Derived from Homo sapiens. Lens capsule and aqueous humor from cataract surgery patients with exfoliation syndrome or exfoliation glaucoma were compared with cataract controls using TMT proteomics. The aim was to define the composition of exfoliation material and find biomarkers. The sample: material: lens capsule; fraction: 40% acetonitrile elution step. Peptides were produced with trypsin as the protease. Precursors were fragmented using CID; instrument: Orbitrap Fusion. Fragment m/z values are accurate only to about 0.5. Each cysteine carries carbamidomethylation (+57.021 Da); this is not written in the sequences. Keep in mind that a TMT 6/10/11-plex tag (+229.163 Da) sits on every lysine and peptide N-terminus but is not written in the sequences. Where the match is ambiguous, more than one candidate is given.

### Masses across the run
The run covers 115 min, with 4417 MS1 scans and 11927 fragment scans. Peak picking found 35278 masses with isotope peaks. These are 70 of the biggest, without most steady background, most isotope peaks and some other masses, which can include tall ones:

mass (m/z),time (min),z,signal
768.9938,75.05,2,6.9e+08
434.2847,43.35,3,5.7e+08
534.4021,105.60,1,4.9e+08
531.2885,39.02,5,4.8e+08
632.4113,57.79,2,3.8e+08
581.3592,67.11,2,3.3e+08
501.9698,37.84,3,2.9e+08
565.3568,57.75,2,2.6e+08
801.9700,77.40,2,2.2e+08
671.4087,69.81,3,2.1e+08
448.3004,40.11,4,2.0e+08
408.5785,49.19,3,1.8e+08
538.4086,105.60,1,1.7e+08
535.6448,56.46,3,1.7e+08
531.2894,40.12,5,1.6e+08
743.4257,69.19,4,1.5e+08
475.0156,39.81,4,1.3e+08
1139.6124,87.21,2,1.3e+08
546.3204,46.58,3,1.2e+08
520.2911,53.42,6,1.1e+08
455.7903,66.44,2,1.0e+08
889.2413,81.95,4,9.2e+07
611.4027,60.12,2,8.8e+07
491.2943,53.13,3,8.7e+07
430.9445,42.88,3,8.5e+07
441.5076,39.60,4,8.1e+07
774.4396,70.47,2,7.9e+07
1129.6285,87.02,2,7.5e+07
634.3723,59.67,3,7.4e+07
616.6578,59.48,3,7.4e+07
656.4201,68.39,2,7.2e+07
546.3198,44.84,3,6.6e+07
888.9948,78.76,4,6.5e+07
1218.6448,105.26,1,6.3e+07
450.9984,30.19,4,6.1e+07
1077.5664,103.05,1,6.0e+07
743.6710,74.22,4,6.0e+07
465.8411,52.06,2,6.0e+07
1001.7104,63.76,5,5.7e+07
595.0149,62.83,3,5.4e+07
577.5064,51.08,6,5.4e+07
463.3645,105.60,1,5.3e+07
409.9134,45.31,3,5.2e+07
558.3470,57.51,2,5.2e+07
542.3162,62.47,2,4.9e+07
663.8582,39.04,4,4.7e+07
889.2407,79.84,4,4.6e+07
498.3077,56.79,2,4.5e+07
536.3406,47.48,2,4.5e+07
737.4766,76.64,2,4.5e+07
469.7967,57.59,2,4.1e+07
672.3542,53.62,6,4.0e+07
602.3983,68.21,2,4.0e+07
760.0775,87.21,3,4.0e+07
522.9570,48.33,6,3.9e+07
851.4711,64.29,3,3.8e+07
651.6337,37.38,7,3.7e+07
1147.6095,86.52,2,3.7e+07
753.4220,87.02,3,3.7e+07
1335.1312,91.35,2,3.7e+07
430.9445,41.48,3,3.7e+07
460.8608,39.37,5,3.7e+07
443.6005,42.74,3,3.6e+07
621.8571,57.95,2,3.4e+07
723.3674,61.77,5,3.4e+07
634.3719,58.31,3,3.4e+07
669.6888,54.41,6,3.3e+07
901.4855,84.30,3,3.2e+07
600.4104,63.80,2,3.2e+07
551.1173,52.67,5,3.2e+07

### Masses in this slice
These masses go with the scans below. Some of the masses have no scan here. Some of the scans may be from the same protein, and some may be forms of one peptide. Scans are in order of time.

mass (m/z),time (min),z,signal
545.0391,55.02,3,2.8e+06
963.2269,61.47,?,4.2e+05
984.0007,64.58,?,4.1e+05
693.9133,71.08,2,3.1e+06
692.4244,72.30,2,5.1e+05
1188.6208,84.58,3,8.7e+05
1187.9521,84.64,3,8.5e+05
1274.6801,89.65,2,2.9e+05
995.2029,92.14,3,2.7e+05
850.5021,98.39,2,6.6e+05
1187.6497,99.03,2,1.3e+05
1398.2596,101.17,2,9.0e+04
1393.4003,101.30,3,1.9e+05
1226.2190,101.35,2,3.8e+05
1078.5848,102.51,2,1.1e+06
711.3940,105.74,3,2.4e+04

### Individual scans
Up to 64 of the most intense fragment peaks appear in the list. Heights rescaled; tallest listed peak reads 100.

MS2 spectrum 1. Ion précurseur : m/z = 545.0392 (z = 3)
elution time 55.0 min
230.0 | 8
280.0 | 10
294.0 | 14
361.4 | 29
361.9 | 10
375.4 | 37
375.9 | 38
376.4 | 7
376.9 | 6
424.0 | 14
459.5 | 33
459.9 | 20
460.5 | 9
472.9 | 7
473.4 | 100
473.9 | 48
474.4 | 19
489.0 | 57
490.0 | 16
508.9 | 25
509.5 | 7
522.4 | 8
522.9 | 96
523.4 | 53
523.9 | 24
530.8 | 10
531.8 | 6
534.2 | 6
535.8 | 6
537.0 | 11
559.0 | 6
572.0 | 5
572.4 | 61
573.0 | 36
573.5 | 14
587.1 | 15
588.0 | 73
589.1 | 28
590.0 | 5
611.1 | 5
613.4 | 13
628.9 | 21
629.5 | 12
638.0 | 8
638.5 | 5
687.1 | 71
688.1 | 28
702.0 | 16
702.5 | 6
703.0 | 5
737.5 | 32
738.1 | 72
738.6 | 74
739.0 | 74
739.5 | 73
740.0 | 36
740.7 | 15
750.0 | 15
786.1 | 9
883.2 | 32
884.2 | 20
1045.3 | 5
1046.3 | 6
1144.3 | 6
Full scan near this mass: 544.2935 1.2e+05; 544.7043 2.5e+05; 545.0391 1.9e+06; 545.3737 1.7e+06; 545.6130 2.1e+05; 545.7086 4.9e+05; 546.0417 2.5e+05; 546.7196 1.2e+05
Proposed sequence: KYPVVVIK
Conf.: confident, 99%
Protein: Carbohydrate sulfotransferase 7 (CHST7, Q9NS84)
Ions assigned: y1 (375.9); y2 (489.0); y3 (588.0); y4 (687.1); y5 (786.1); y6 (883.2); y7 (1046.3); b1 (587.1); b1++ (294.0); b2 (750.0); b2++ (375.4); b3++ (424.0); b4++ (473.4); b5 (1045.3); b5++ (522.9); b6 (1144.3); b6++ (572.4); b7++ (628.9); a1 (559.0); y2 isotope (490.0); y3 isotope (589.1); y4 isotope (688.1); y6 isotope (884.2)

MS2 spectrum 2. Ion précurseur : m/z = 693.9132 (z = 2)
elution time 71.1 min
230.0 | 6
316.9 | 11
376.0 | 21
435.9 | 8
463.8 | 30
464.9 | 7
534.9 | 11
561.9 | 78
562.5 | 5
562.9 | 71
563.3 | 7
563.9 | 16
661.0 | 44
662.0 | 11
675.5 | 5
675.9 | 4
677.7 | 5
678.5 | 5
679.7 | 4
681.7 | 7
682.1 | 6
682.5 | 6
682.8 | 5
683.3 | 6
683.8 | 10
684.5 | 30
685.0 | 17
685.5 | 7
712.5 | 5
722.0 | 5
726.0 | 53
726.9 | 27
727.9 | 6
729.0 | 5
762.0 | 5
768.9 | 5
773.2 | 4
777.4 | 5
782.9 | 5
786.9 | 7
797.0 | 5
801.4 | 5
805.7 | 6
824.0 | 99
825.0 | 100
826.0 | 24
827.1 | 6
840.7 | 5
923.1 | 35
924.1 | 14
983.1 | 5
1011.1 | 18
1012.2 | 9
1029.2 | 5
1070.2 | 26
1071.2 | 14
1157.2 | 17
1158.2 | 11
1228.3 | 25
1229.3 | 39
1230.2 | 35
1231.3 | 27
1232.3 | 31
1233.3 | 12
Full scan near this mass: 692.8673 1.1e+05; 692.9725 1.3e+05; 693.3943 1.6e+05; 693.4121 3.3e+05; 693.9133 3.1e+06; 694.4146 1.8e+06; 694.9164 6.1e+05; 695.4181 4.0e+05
Proposed sequence: SFVYVWK
Conf.: probable, 95%
Protein: Melanocyte protein PMEL (PMEL, P40967)
Ions assigned: y1 (376.0); y2 (561.9); y3 (661.0); y4 (824.0); y5 (923.1); y6 (1070.2); b1 (316.9); b2 (463.8); b4 (726.0); b5 (825.0); b6 (1011.1); a2 (435.9); a3 (534.9); a5 (797.0); a6 (983.1); prec-H2O++ (684.5); b2 isotope (464.9); y3 isotope (662.0); b4 isotope (726.9); b5 isotope (826.0); y5 isotope (924.1); b6 isotope (1012.2); y6 isotope (1071.2)

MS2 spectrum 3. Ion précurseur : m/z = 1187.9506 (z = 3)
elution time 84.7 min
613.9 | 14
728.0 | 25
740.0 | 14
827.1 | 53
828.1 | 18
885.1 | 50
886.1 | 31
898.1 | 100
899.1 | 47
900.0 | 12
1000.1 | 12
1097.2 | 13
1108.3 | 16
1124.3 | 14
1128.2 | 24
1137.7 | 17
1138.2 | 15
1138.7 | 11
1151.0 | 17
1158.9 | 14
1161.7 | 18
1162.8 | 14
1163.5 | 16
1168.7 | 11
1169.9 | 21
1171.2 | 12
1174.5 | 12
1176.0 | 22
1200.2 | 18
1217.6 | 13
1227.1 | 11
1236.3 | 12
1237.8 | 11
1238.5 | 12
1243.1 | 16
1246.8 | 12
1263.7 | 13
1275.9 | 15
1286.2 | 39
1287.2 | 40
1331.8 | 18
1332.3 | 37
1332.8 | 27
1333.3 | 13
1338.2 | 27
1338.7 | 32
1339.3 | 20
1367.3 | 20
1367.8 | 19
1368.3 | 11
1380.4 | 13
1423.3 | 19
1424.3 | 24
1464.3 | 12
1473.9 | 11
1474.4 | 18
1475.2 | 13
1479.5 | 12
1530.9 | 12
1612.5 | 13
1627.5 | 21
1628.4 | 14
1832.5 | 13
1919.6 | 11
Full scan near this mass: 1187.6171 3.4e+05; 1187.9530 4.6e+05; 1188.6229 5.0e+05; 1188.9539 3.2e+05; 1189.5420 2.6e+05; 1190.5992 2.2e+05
Proposed sequence: LALSNVAPLTGNVYSGFGFHSAQDSALLYYR via the M+1 peak
Conf.: probable, 95%
Protein: Laminin subunit alpha-5 (LAMA5, O15230)
Ions assigned: y7 (885.1); y8 (1000.1); y9 (1128.2); y11 (1286.2); y12 (1423.3); y14 (1627.5); y22++ (1227.1); y24++ (1332.3); y25++ (1367.3); b5 (728.0); b6 (827.1); b7 (898.1); b9 (1108.3); b12 (1380.4); b13 (1479.5); b20++ (1137.7); b24++ (1338.7); b28++ (1530.9); b29++ (1612.5); b27++ or y27++ (1473.9); b6 isotope (828.1); y7 isotope (886.1); b7 isotope (899.1); y14 isotope (1628.4)

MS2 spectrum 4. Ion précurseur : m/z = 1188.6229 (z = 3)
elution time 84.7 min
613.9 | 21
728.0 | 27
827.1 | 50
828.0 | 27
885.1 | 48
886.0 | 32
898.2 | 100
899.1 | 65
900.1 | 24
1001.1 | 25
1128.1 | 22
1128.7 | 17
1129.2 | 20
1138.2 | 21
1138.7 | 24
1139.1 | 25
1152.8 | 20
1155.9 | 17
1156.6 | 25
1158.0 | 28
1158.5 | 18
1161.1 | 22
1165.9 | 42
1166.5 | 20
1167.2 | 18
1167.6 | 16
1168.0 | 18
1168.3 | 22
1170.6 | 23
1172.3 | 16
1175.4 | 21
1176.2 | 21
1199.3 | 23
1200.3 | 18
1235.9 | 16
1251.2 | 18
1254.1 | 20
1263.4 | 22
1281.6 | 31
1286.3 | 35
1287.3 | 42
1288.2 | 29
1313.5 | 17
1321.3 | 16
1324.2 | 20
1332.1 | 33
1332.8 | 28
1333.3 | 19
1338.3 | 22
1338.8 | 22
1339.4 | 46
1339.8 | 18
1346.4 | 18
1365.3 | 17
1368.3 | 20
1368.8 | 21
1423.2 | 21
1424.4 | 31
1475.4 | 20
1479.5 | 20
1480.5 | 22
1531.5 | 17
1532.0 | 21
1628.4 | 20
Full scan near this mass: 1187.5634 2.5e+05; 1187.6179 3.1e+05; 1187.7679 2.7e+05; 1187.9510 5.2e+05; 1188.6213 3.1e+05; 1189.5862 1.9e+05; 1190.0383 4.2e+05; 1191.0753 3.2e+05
Proposed sequence: LALSNVAPLTGNVYSGFGFHSAQDSALLYYR via the M+3 peak
Conf.: likely, 80%
Protein: Laminin subunit alpha-5 (LAMA5, O15230), if the peptide is right
Ions assigned: y4 (613.9); y7 (885.1); y10 (1199.3); y11 (1286.3); y12 (1423.2); y24++ (1332.1); b5 (728.0); b6 (827.1); b7 (898.2); b13 (1479.5); b24++ (1338.8); b21-H2O++ (1172.3); b6 isotope (828.0); y7 isotope (886.0); b7 isotope (899.1); y10 isotope (1200.3); b13 isotope (1480.5)

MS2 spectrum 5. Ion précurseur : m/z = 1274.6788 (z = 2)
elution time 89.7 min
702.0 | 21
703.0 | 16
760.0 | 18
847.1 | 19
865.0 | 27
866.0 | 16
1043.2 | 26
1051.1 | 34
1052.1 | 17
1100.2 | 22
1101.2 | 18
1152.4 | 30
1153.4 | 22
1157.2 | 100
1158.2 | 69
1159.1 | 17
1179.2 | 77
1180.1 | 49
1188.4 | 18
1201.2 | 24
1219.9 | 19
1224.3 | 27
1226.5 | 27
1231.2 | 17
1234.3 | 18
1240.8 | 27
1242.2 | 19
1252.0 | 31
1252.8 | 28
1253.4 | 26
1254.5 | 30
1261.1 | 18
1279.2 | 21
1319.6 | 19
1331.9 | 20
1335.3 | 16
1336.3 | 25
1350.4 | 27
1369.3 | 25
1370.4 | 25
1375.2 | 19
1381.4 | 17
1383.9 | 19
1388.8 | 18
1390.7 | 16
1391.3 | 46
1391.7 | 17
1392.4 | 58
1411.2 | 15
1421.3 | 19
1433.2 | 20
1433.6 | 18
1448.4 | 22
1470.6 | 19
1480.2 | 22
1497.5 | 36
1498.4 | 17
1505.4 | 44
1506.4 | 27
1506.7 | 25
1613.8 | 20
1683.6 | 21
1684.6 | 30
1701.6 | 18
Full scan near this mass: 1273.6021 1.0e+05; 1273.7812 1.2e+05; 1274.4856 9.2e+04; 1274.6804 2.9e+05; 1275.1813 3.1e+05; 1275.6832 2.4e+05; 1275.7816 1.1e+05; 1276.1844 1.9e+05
Proposed sequence: TWGQYWQVLGGPVSGLSIGTGR
Conf.: probable, 90%
Protein: Melanocyte protein PMEL (PMEL, P40967)
Ions assigned: y7 (703.0); y8 (760.0); y11 (1043.2); y12 (1100.2); y13 (1157.2); y15 (1369.3); y16 (1497.5); y17 (1683.6); b4 (702.0); b5 (865.0); b6 (1051.1); b7 (1179.2); b9 (1391.3); b10 (1448.4); b11 (1505.4); b13 (1701.6); y9 or b5-H2O (847.1); b5 isotope (866.0); b6 isotope (1052.1); y12 isotope (1101.2); y13 isotope (1158.2); b7 isotope (1180.1); y15 isotope (1370.4); y16 isotope (1498.4); b11 isotope (1506.4)

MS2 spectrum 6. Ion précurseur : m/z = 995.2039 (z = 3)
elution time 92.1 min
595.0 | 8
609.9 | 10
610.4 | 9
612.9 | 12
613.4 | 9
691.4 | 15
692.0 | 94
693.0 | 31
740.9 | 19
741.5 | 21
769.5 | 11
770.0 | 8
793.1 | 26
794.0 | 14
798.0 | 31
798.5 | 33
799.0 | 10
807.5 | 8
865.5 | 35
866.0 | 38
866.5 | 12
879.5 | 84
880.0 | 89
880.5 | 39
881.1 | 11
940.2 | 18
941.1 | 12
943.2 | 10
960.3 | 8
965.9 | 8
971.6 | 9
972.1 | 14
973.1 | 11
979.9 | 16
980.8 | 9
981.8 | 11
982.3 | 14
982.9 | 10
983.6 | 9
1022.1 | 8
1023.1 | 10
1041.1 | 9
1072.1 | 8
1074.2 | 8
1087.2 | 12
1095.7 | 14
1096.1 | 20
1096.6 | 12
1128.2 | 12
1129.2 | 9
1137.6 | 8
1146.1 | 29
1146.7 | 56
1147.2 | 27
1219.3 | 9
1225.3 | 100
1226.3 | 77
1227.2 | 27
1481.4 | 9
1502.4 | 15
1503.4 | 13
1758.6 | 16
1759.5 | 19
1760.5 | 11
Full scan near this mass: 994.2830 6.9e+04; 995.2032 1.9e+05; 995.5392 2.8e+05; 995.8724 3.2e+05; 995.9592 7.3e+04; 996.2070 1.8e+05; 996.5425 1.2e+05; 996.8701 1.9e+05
Proposed sequence: LRPDDFVFYVGGYPSTFTPPPLLR
Conf.: confident, 99%
Protein: Laminin subunit alpha-5 (LAMA5, O15230)
Ions assigned: y5 (595.0); y6 (692.0); y7 (793.1); y8 (940.2); y9 (1041.1); y10 (1128.2); y11 (1225.3); y14 (1502.4); b7 (1072.1); b8 (1219.3); b10 (1481.4); b11++ (770.0); b12++ (798.5); b13 (1758.6); b13++ (880.0); b15++ (972.1); b16++ (1022.1); b17++ (1096.1); b18++ (1146.7); y6 isotope (693.0); y7 isotope (794.0); y8 isotope (941.1); y10 isotope (1129.2); y11 isotope (1226.3); y14 isotope (1503.4); b13 isotope (1759.5)

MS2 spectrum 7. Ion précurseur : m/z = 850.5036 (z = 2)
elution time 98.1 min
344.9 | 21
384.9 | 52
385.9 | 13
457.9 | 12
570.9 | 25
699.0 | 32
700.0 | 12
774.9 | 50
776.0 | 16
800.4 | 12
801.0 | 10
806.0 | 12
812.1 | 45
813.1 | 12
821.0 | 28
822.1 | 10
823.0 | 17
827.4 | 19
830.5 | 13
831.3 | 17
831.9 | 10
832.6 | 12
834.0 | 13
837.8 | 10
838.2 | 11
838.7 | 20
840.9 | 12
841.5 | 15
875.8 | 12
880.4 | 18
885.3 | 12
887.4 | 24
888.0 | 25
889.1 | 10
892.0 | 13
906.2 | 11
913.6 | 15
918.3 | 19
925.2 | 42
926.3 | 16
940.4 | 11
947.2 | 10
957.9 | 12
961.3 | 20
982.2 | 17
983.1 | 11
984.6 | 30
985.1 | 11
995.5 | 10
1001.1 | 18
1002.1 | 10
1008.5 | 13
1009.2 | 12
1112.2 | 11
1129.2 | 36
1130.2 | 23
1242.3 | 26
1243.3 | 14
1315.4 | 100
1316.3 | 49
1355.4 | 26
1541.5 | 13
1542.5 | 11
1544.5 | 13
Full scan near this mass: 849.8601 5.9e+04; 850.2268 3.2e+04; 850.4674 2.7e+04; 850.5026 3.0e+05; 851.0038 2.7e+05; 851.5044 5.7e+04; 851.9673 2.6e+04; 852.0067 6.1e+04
Proposed sequence: DILQ[Deamidated]LIGFANLPR
Conf.: possible, 50%
Close rivals: DILQLIGFAN[Deamidated]LPR (unlikely, 20%)
The peaks do not settle the modification site.
Protein: Semaphorin-3G (SEMA3G, Q9NS98), if the peptide is right
Ions assigned for the leading candidate: y3 (384.9); y8 (887.4); y10 (1129.2); y11 (1242.3); y12 (1355.4); b1 (344.9); b2 (457.9); b3 (570.9); b10 (1315.4); prec-H2O++ (841.5); y3 isotope (385.9); y10 isotope (1130.2); y11 isotope (1243.3); b10 isotope (1316.3)

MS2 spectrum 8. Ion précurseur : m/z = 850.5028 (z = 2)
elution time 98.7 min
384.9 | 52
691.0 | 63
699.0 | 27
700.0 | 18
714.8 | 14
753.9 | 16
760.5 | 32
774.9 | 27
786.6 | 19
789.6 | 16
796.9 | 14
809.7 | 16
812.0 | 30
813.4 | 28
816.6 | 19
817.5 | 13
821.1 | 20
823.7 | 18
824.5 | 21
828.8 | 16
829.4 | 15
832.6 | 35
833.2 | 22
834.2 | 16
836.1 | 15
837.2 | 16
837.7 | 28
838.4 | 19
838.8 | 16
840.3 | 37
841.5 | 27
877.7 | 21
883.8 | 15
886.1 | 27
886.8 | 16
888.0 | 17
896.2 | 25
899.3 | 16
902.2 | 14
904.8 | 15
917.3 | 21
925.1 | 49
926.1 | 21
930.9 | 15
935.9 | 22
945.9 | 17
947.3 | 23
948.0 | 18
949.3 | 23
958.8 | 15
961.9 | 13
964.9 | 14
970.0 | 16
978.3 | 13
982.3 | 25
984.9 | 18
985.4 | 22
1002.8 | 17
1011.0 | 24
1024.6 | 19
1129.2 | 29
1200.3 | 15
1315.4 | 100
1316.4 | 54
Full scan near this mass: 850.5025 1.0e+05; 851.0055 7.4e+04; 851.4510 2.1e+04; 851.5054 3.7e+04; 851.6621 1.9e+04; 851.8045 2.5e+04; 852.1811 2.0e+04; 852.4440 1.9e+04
Proposed sequence: DILQLIGFAN[Deamidated]LPR
Conf.: likely, 80%
Close rivals: DILQ[Deamidated]LIGFANLPR (unlikely, 10%)
The peaks do not settle the modification site.
Protein: Semaphorin-3G (SEMA3G, Q9NS98)
Ions assigned for the leading candidate: y3 (384.9); y8 (888.0); b4 (699.0); b6 (925.1); b7 (982.3); b9 (1200.3); b10 (1315.4); y10 or b8 (1129.2); b6 isotope (926.1); b10 isotope (1316.4)

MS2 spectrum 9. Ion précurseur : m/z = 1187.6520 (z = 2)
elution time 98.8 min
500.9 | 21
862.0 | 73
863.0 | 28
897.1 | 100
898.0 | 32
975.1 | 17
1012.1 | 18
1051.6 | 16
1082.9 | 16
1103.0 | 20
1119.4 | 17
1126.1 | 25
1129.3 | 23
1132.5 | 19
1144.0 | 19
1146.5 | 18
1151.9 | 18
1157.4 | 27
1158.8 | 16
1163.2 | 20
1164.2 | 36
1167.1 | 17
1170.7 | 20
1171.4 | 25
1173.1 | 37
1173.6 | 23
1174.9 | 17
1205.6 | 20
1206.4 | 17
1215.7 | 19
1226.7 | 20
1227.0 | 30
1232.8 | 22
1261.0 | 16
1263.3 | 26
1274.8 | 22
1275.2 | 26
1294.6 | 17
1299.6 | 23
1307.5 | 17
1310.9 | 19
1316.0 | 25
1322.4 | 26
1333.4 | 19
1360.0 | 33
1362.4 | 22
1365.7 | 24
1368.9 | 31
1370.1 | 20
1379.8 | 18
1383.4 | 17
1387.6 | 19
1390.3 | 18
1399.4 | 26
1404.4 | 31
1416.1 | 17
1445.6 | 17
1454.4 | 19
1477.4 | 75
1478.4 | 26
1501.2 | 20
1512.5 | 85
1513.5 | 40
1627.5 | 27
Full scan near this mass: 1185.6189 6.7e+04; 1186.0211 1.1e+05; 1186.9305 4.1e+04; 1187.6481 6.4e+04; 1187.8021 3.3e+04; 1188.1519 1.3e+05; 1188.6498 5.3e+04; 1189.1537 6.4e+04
Proposed sequence: no reliable match

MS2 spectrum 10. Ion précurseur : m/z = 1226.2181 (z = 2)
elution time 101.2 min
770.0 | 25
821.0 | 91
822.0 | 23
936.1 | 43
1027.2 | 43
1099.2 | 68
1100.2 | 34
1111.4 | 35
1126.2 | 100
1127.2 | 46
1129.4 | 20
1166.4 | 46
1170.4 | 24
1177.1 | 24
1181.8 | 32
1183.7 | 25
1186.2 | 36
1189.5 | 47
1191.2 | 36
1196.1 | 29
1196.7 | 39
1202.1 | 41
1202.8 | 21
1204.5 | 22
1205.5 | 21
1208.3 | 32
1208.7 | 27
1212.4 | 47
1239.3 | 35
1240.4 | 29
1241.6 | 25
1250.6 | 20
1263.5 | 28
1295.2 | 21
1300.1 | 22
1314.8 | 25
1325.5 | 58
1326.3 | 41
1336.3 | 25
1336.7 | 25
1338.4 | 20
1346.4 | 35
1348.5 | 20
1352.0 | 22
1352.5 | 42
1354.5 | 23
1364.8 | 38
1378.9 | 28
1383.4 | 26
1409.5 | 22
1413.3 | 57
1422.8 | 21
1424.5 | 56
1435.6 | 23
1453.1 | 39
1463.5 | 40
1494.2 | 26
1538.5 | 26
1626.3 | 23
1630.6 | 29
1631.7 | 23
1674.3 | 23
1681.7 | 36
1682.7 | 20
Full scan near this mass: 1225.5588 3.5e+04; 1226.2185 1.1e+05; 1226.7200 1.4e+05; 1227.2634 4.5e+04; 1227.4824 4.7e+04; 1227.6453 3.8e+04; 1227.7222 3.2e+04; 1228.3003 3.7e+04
Proposed sequence: LAVQEGSLVLLYDFGAGLK
Conf.: possible, 60%
Protein: Laminin subunit alpha-5 (LAMA5, O15230), if the peptide is right
Ions assigned: y6 (821.0); y7 (936.1); y8 (1099.2); y9 (1212.4); y10 (1325.5); y11 (1424.5); y14 (1681.7); b5 (770.0); b8 (1027.2); b9 (1126.2); b10 (1239.3); b11 (1352.5); b13 (1630.6); y6 isotope (822.0); y8 isotope (1100.2); b9 isotope (1127.2); b10 isotope (1240.4); y10 isotope (1326.3); b13 isotope (1631.7); y14 isotope (1682.7)

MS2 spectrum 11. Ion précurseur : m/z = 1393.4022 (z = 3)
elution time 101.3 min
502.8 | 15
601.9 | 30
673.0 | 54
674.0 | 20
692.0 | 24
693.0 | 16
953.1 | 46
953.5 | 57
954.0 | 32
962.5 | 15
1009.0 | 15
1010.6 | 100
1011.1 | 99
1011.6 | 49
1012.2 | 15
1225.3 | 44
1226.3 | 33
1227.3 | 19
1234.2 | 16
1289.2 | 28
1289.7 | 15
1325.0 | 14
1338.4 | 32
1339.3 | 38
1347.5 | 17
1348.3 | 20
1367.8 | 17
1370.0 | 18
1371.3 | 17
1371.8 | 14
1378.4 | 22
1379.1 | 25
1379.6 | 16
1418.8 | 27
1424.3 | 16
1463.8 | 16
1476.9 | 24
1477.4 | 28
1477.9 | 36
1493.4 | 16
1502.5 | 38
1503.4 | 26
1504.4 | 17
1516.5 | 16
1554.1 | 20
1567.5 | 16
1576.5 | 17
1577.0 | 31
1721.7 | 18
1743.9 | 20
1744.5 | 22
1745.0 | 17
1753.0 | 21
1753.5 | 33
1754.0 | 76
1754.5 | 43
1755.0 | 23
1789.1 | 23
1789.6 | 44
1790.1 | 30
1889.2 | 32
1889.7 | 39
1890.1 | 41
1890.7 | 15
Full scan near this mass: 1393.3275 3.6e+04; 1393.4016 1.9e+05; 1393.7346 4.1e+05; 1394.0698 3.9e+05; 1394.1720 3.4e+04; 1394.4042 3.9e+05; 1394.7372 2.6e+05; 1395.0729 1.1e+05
Compared with scan 6, this peptide measures about 1194.59 Da heavier. The peaks in common include scan 6's y6, y11 and y14. Moved by the same mass, divided by the ion's charge: scan 6's b13++ to 1477.4 (b26++ here).
Proposed sequence: GDTVAPGAEGLLNLRPDDFVFYVGGYPSTFTPPPLLR
Conf.: probable, 90%
Protein: Laminin subunit alpha-5 (LAMA5, O15230)
Ions assigned: y6 (692.0); y11 (1225.3); y14 (1502.5); y28++ (1576.5); y32++ (1753.5); y33++ (1789.1); b4 (601.9); b5 (673.0); b13 (1424.3); b17++ (953.5); b18++ (1010.6); b22++ (1289.2); b23++ (1338.4); b26++ (1477.4); b34++ (1889.7); b27-H2O++ (1516.5); b31++ or y32-H2O++ (1743.9); b5 isotope (674.0); y11 isotope (1226.3); y14 isotope (1503.4)

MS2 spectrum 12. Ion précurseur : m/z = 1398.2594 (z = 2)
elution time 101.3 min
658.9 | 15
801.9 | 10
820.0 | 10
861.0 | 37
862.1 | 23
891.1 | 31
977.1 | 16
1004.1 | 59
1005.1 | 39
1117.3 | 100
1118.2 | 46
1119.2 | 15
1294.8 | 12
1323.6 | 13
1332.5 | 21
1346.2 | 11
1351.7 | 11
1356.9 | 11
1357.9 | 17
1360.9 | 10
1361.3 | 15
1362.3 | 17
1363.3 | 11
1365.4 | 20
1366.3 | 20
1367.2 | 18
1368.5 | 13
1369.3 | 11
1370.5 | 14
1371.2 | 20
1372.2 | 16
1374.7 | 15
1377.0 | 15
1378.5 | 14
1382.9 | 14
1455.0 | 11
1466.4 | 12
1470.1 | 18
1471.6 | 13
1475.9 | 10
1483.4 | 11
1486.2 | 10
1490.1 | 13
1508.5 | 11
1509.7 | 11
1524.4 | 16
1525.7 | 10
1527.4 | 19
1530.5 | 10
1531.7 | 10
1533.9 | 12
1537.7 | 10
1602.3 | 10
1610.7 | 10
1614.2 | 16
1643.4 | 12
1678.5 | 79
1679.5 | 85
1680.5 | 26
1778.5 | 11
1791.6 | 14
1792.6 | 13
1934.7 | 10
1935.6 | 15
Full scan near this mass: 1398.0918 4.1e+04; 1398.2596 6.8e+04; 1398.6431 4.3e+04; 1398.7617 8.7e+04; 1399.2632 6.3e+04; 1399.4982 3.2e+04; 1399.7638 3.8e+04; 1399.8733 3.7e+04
Proposed sequence: FVASWALLPDVVYEDTTPWK
Conf.: probable, 90%
Protein: Olfactomedin-like protein 2A (OLFML2A, Q68BL7)
Ions assigned: y5 (861.0); y10 (1466.4); y12 (1678.5); y13 (1791.6); b5 (820.0); b6 (891.1); b7 (1004.1); b8 (1117.3); b15 (1934.7); y5 isotope (862.1); b7 isotope (1005.1); b8 isotope (1118.2); y12 isotope (1679.5); y13 isotope (1792.6); b15 isotope (1935.6)

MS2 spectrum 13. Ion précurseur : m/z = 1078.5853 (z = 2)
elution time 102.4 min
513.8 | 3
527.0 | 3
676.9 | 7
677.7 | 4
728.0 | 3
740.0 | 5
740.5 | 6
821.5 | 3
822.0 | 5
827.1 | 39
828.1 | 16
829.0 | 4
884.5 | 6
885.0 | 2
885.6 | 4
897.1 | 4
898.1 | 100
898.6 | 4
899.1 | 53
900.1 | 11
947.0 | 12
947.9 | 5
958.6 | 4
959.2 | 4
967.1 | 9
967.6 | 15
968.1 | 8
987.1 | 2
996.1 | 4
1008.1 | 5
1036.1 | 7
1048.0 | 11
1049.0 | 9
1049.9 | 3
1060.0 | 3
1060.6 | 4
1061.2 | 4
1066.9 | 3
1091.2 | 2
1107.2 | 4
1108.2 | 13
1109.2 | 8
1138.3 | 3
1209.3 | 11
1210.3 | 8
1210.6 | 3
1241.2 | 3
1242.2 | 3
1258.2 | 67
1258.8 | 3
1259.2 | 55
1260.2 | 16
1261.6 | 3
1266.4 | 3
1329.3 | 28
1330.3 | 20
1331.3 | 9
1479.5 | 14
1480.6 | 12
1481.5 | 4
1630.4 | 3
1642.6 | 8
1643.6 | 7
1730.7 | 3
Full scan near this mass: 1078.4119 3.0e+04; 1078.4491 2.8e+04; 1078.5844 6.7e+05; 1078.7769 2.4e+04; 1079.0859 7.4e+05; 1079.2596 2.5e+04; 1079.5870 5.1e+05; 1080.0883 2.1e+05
Proposed sequence: LALSNVAPLTGNVYSGFGF
Conf.: confident, 99%
Protein: Laminin subunit alpha-5 (LAMA5, O15230)
Ions assigned: y5 (513.8); y6 (676.9); y9 (947.0); y10 (1048.0); y12 (1258.2); y13 (1329.3); b3 (527.0); b5 (728.0); b6 (827.1); b7 (898.1); b9 (1108.2); b10 (1209.3); b11 (1266.4); b13 (1479.5); b14 (1642.6); y12-NH3 (1241.2); b9-NH3 (1091.2); y6 isotope (677.7); b6 isotope (828.1); y9 isotope (947.9); y10 isotope (1049.0); b9 isotope (1109.2); b10 isotope (1210.3); y12-NH3 isotope (1242.2); y13 isotope (1330.3); b13 isotope (1480.6); b14 isotope (1643.6)

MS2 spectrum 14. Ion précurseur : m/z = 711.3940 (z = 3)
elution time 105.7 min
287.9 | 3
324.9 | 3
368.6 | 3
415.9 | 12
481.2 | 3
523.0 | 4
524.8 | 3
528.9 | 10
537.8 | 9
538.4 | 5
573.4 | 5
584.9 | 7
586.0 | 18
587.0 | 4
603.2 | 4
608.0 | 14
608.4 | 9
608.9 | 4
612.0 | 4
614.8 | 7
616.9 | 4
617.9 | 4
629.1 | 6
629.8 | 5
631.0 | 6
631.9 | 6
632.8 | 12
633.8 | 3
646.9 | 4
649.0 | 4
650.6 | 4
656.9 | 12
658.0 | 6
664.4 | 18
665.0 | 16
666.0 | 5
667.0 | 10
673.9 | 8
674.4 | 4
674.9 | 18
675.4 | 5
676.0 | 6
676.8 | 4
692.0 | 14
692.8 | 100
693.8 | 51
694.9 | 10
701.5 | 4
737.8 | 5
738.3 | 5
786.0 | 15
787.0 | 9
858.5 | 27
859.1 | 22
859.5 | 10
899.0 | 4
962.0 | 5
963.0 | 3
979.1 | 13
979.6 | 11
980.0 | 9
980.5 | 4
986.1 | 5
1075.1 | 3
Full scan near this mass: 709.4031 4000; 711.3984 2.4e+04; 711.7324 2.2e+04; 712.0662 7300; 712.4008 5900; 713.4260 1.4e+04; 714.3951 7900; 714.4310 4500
Proposed sequence: EELMMVLASLEQLQIR
Conf.: probable, 90%
Protein: Laminin subunit alpha-5 (LAMA5, O15230)
Ions assigned: y2 (287.9); y3 (415.9); y5 (656.9); y6 (786.0); y8 (986.1); y10++ (586.0); b6 (962.0); b7 (1075.1); b13++ (858.5); b15++ (979.1); b9-H2O++ (608.0); b10-H2O++ (664.4); y4 or y9++ (528.9); y5 isotope (658.0); y6 isotope (787.0); b6 isotope (963.0)

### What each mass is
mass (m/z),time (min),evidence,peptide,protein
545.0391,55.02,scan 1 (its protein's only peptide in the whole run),KYPVVVIK,CHST7 (rests on one peptide)
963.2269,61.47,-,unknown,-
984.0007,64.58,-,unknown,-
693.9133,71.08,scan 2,SFVYVWK,PMEL
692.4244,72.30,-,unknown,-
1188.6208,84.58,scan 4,LALSNVAPLTGNVYSGFGFHSAQDSALLYYR via the M+3 peak (uncertain),"LAMA5, if the peptide is right"
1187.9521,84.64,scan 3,LALSNVAPLTGNVYSGFGFHSAQDSALLYYR via the M+1 peak,LAMA5
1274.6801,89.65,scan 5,TWGQYWQVLGGPVSGLSIGTGR,PMEL
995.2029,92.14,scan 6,LRPDDFVFYVGGYPSTFTPPPLLR,LAMA5
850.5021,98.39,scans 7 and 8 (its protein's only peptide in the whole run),DILQLIGFAN[Deamidated]LPR (site uncertain),SEMA3G (rests on one peptide)
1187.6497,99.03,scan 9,unknown,-
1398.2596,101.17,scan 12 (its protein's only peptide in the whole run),FVASWALLPDVVYEDTTPWK,OLFML2A (rests on one peptide)
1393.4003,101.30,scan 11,GDTVAPGAEGLLNLRPDDFVFYVGGYPSTFTPPPLLR,LAMA5
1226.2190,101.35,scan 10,LAVQEGSLVLLYDFGAGLK (uncertain),"LAMA5, if the peptide is right"
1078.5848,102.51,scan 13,LALSNVAPLTGNVYSGFGF,LAMA5
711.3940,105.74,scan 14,EELMMVLASLEQLQIR,LAMA5

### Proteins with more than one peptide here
- Scans 2 and 5: 2 peptides of Melanocyte protein PMEL (PMEL, P40967). These scans cover residues 148-176 of its 661 residues.
- Scans 3, 6, 11, 13 and 14: 5 peptides of Laminin subunit alpha-5 (LAMA5, O15230). These scans cover residues 1781-1796, 2856-2892 and 3135-3165 of its 3695 residues. Scans 4 and 10 may belong here too.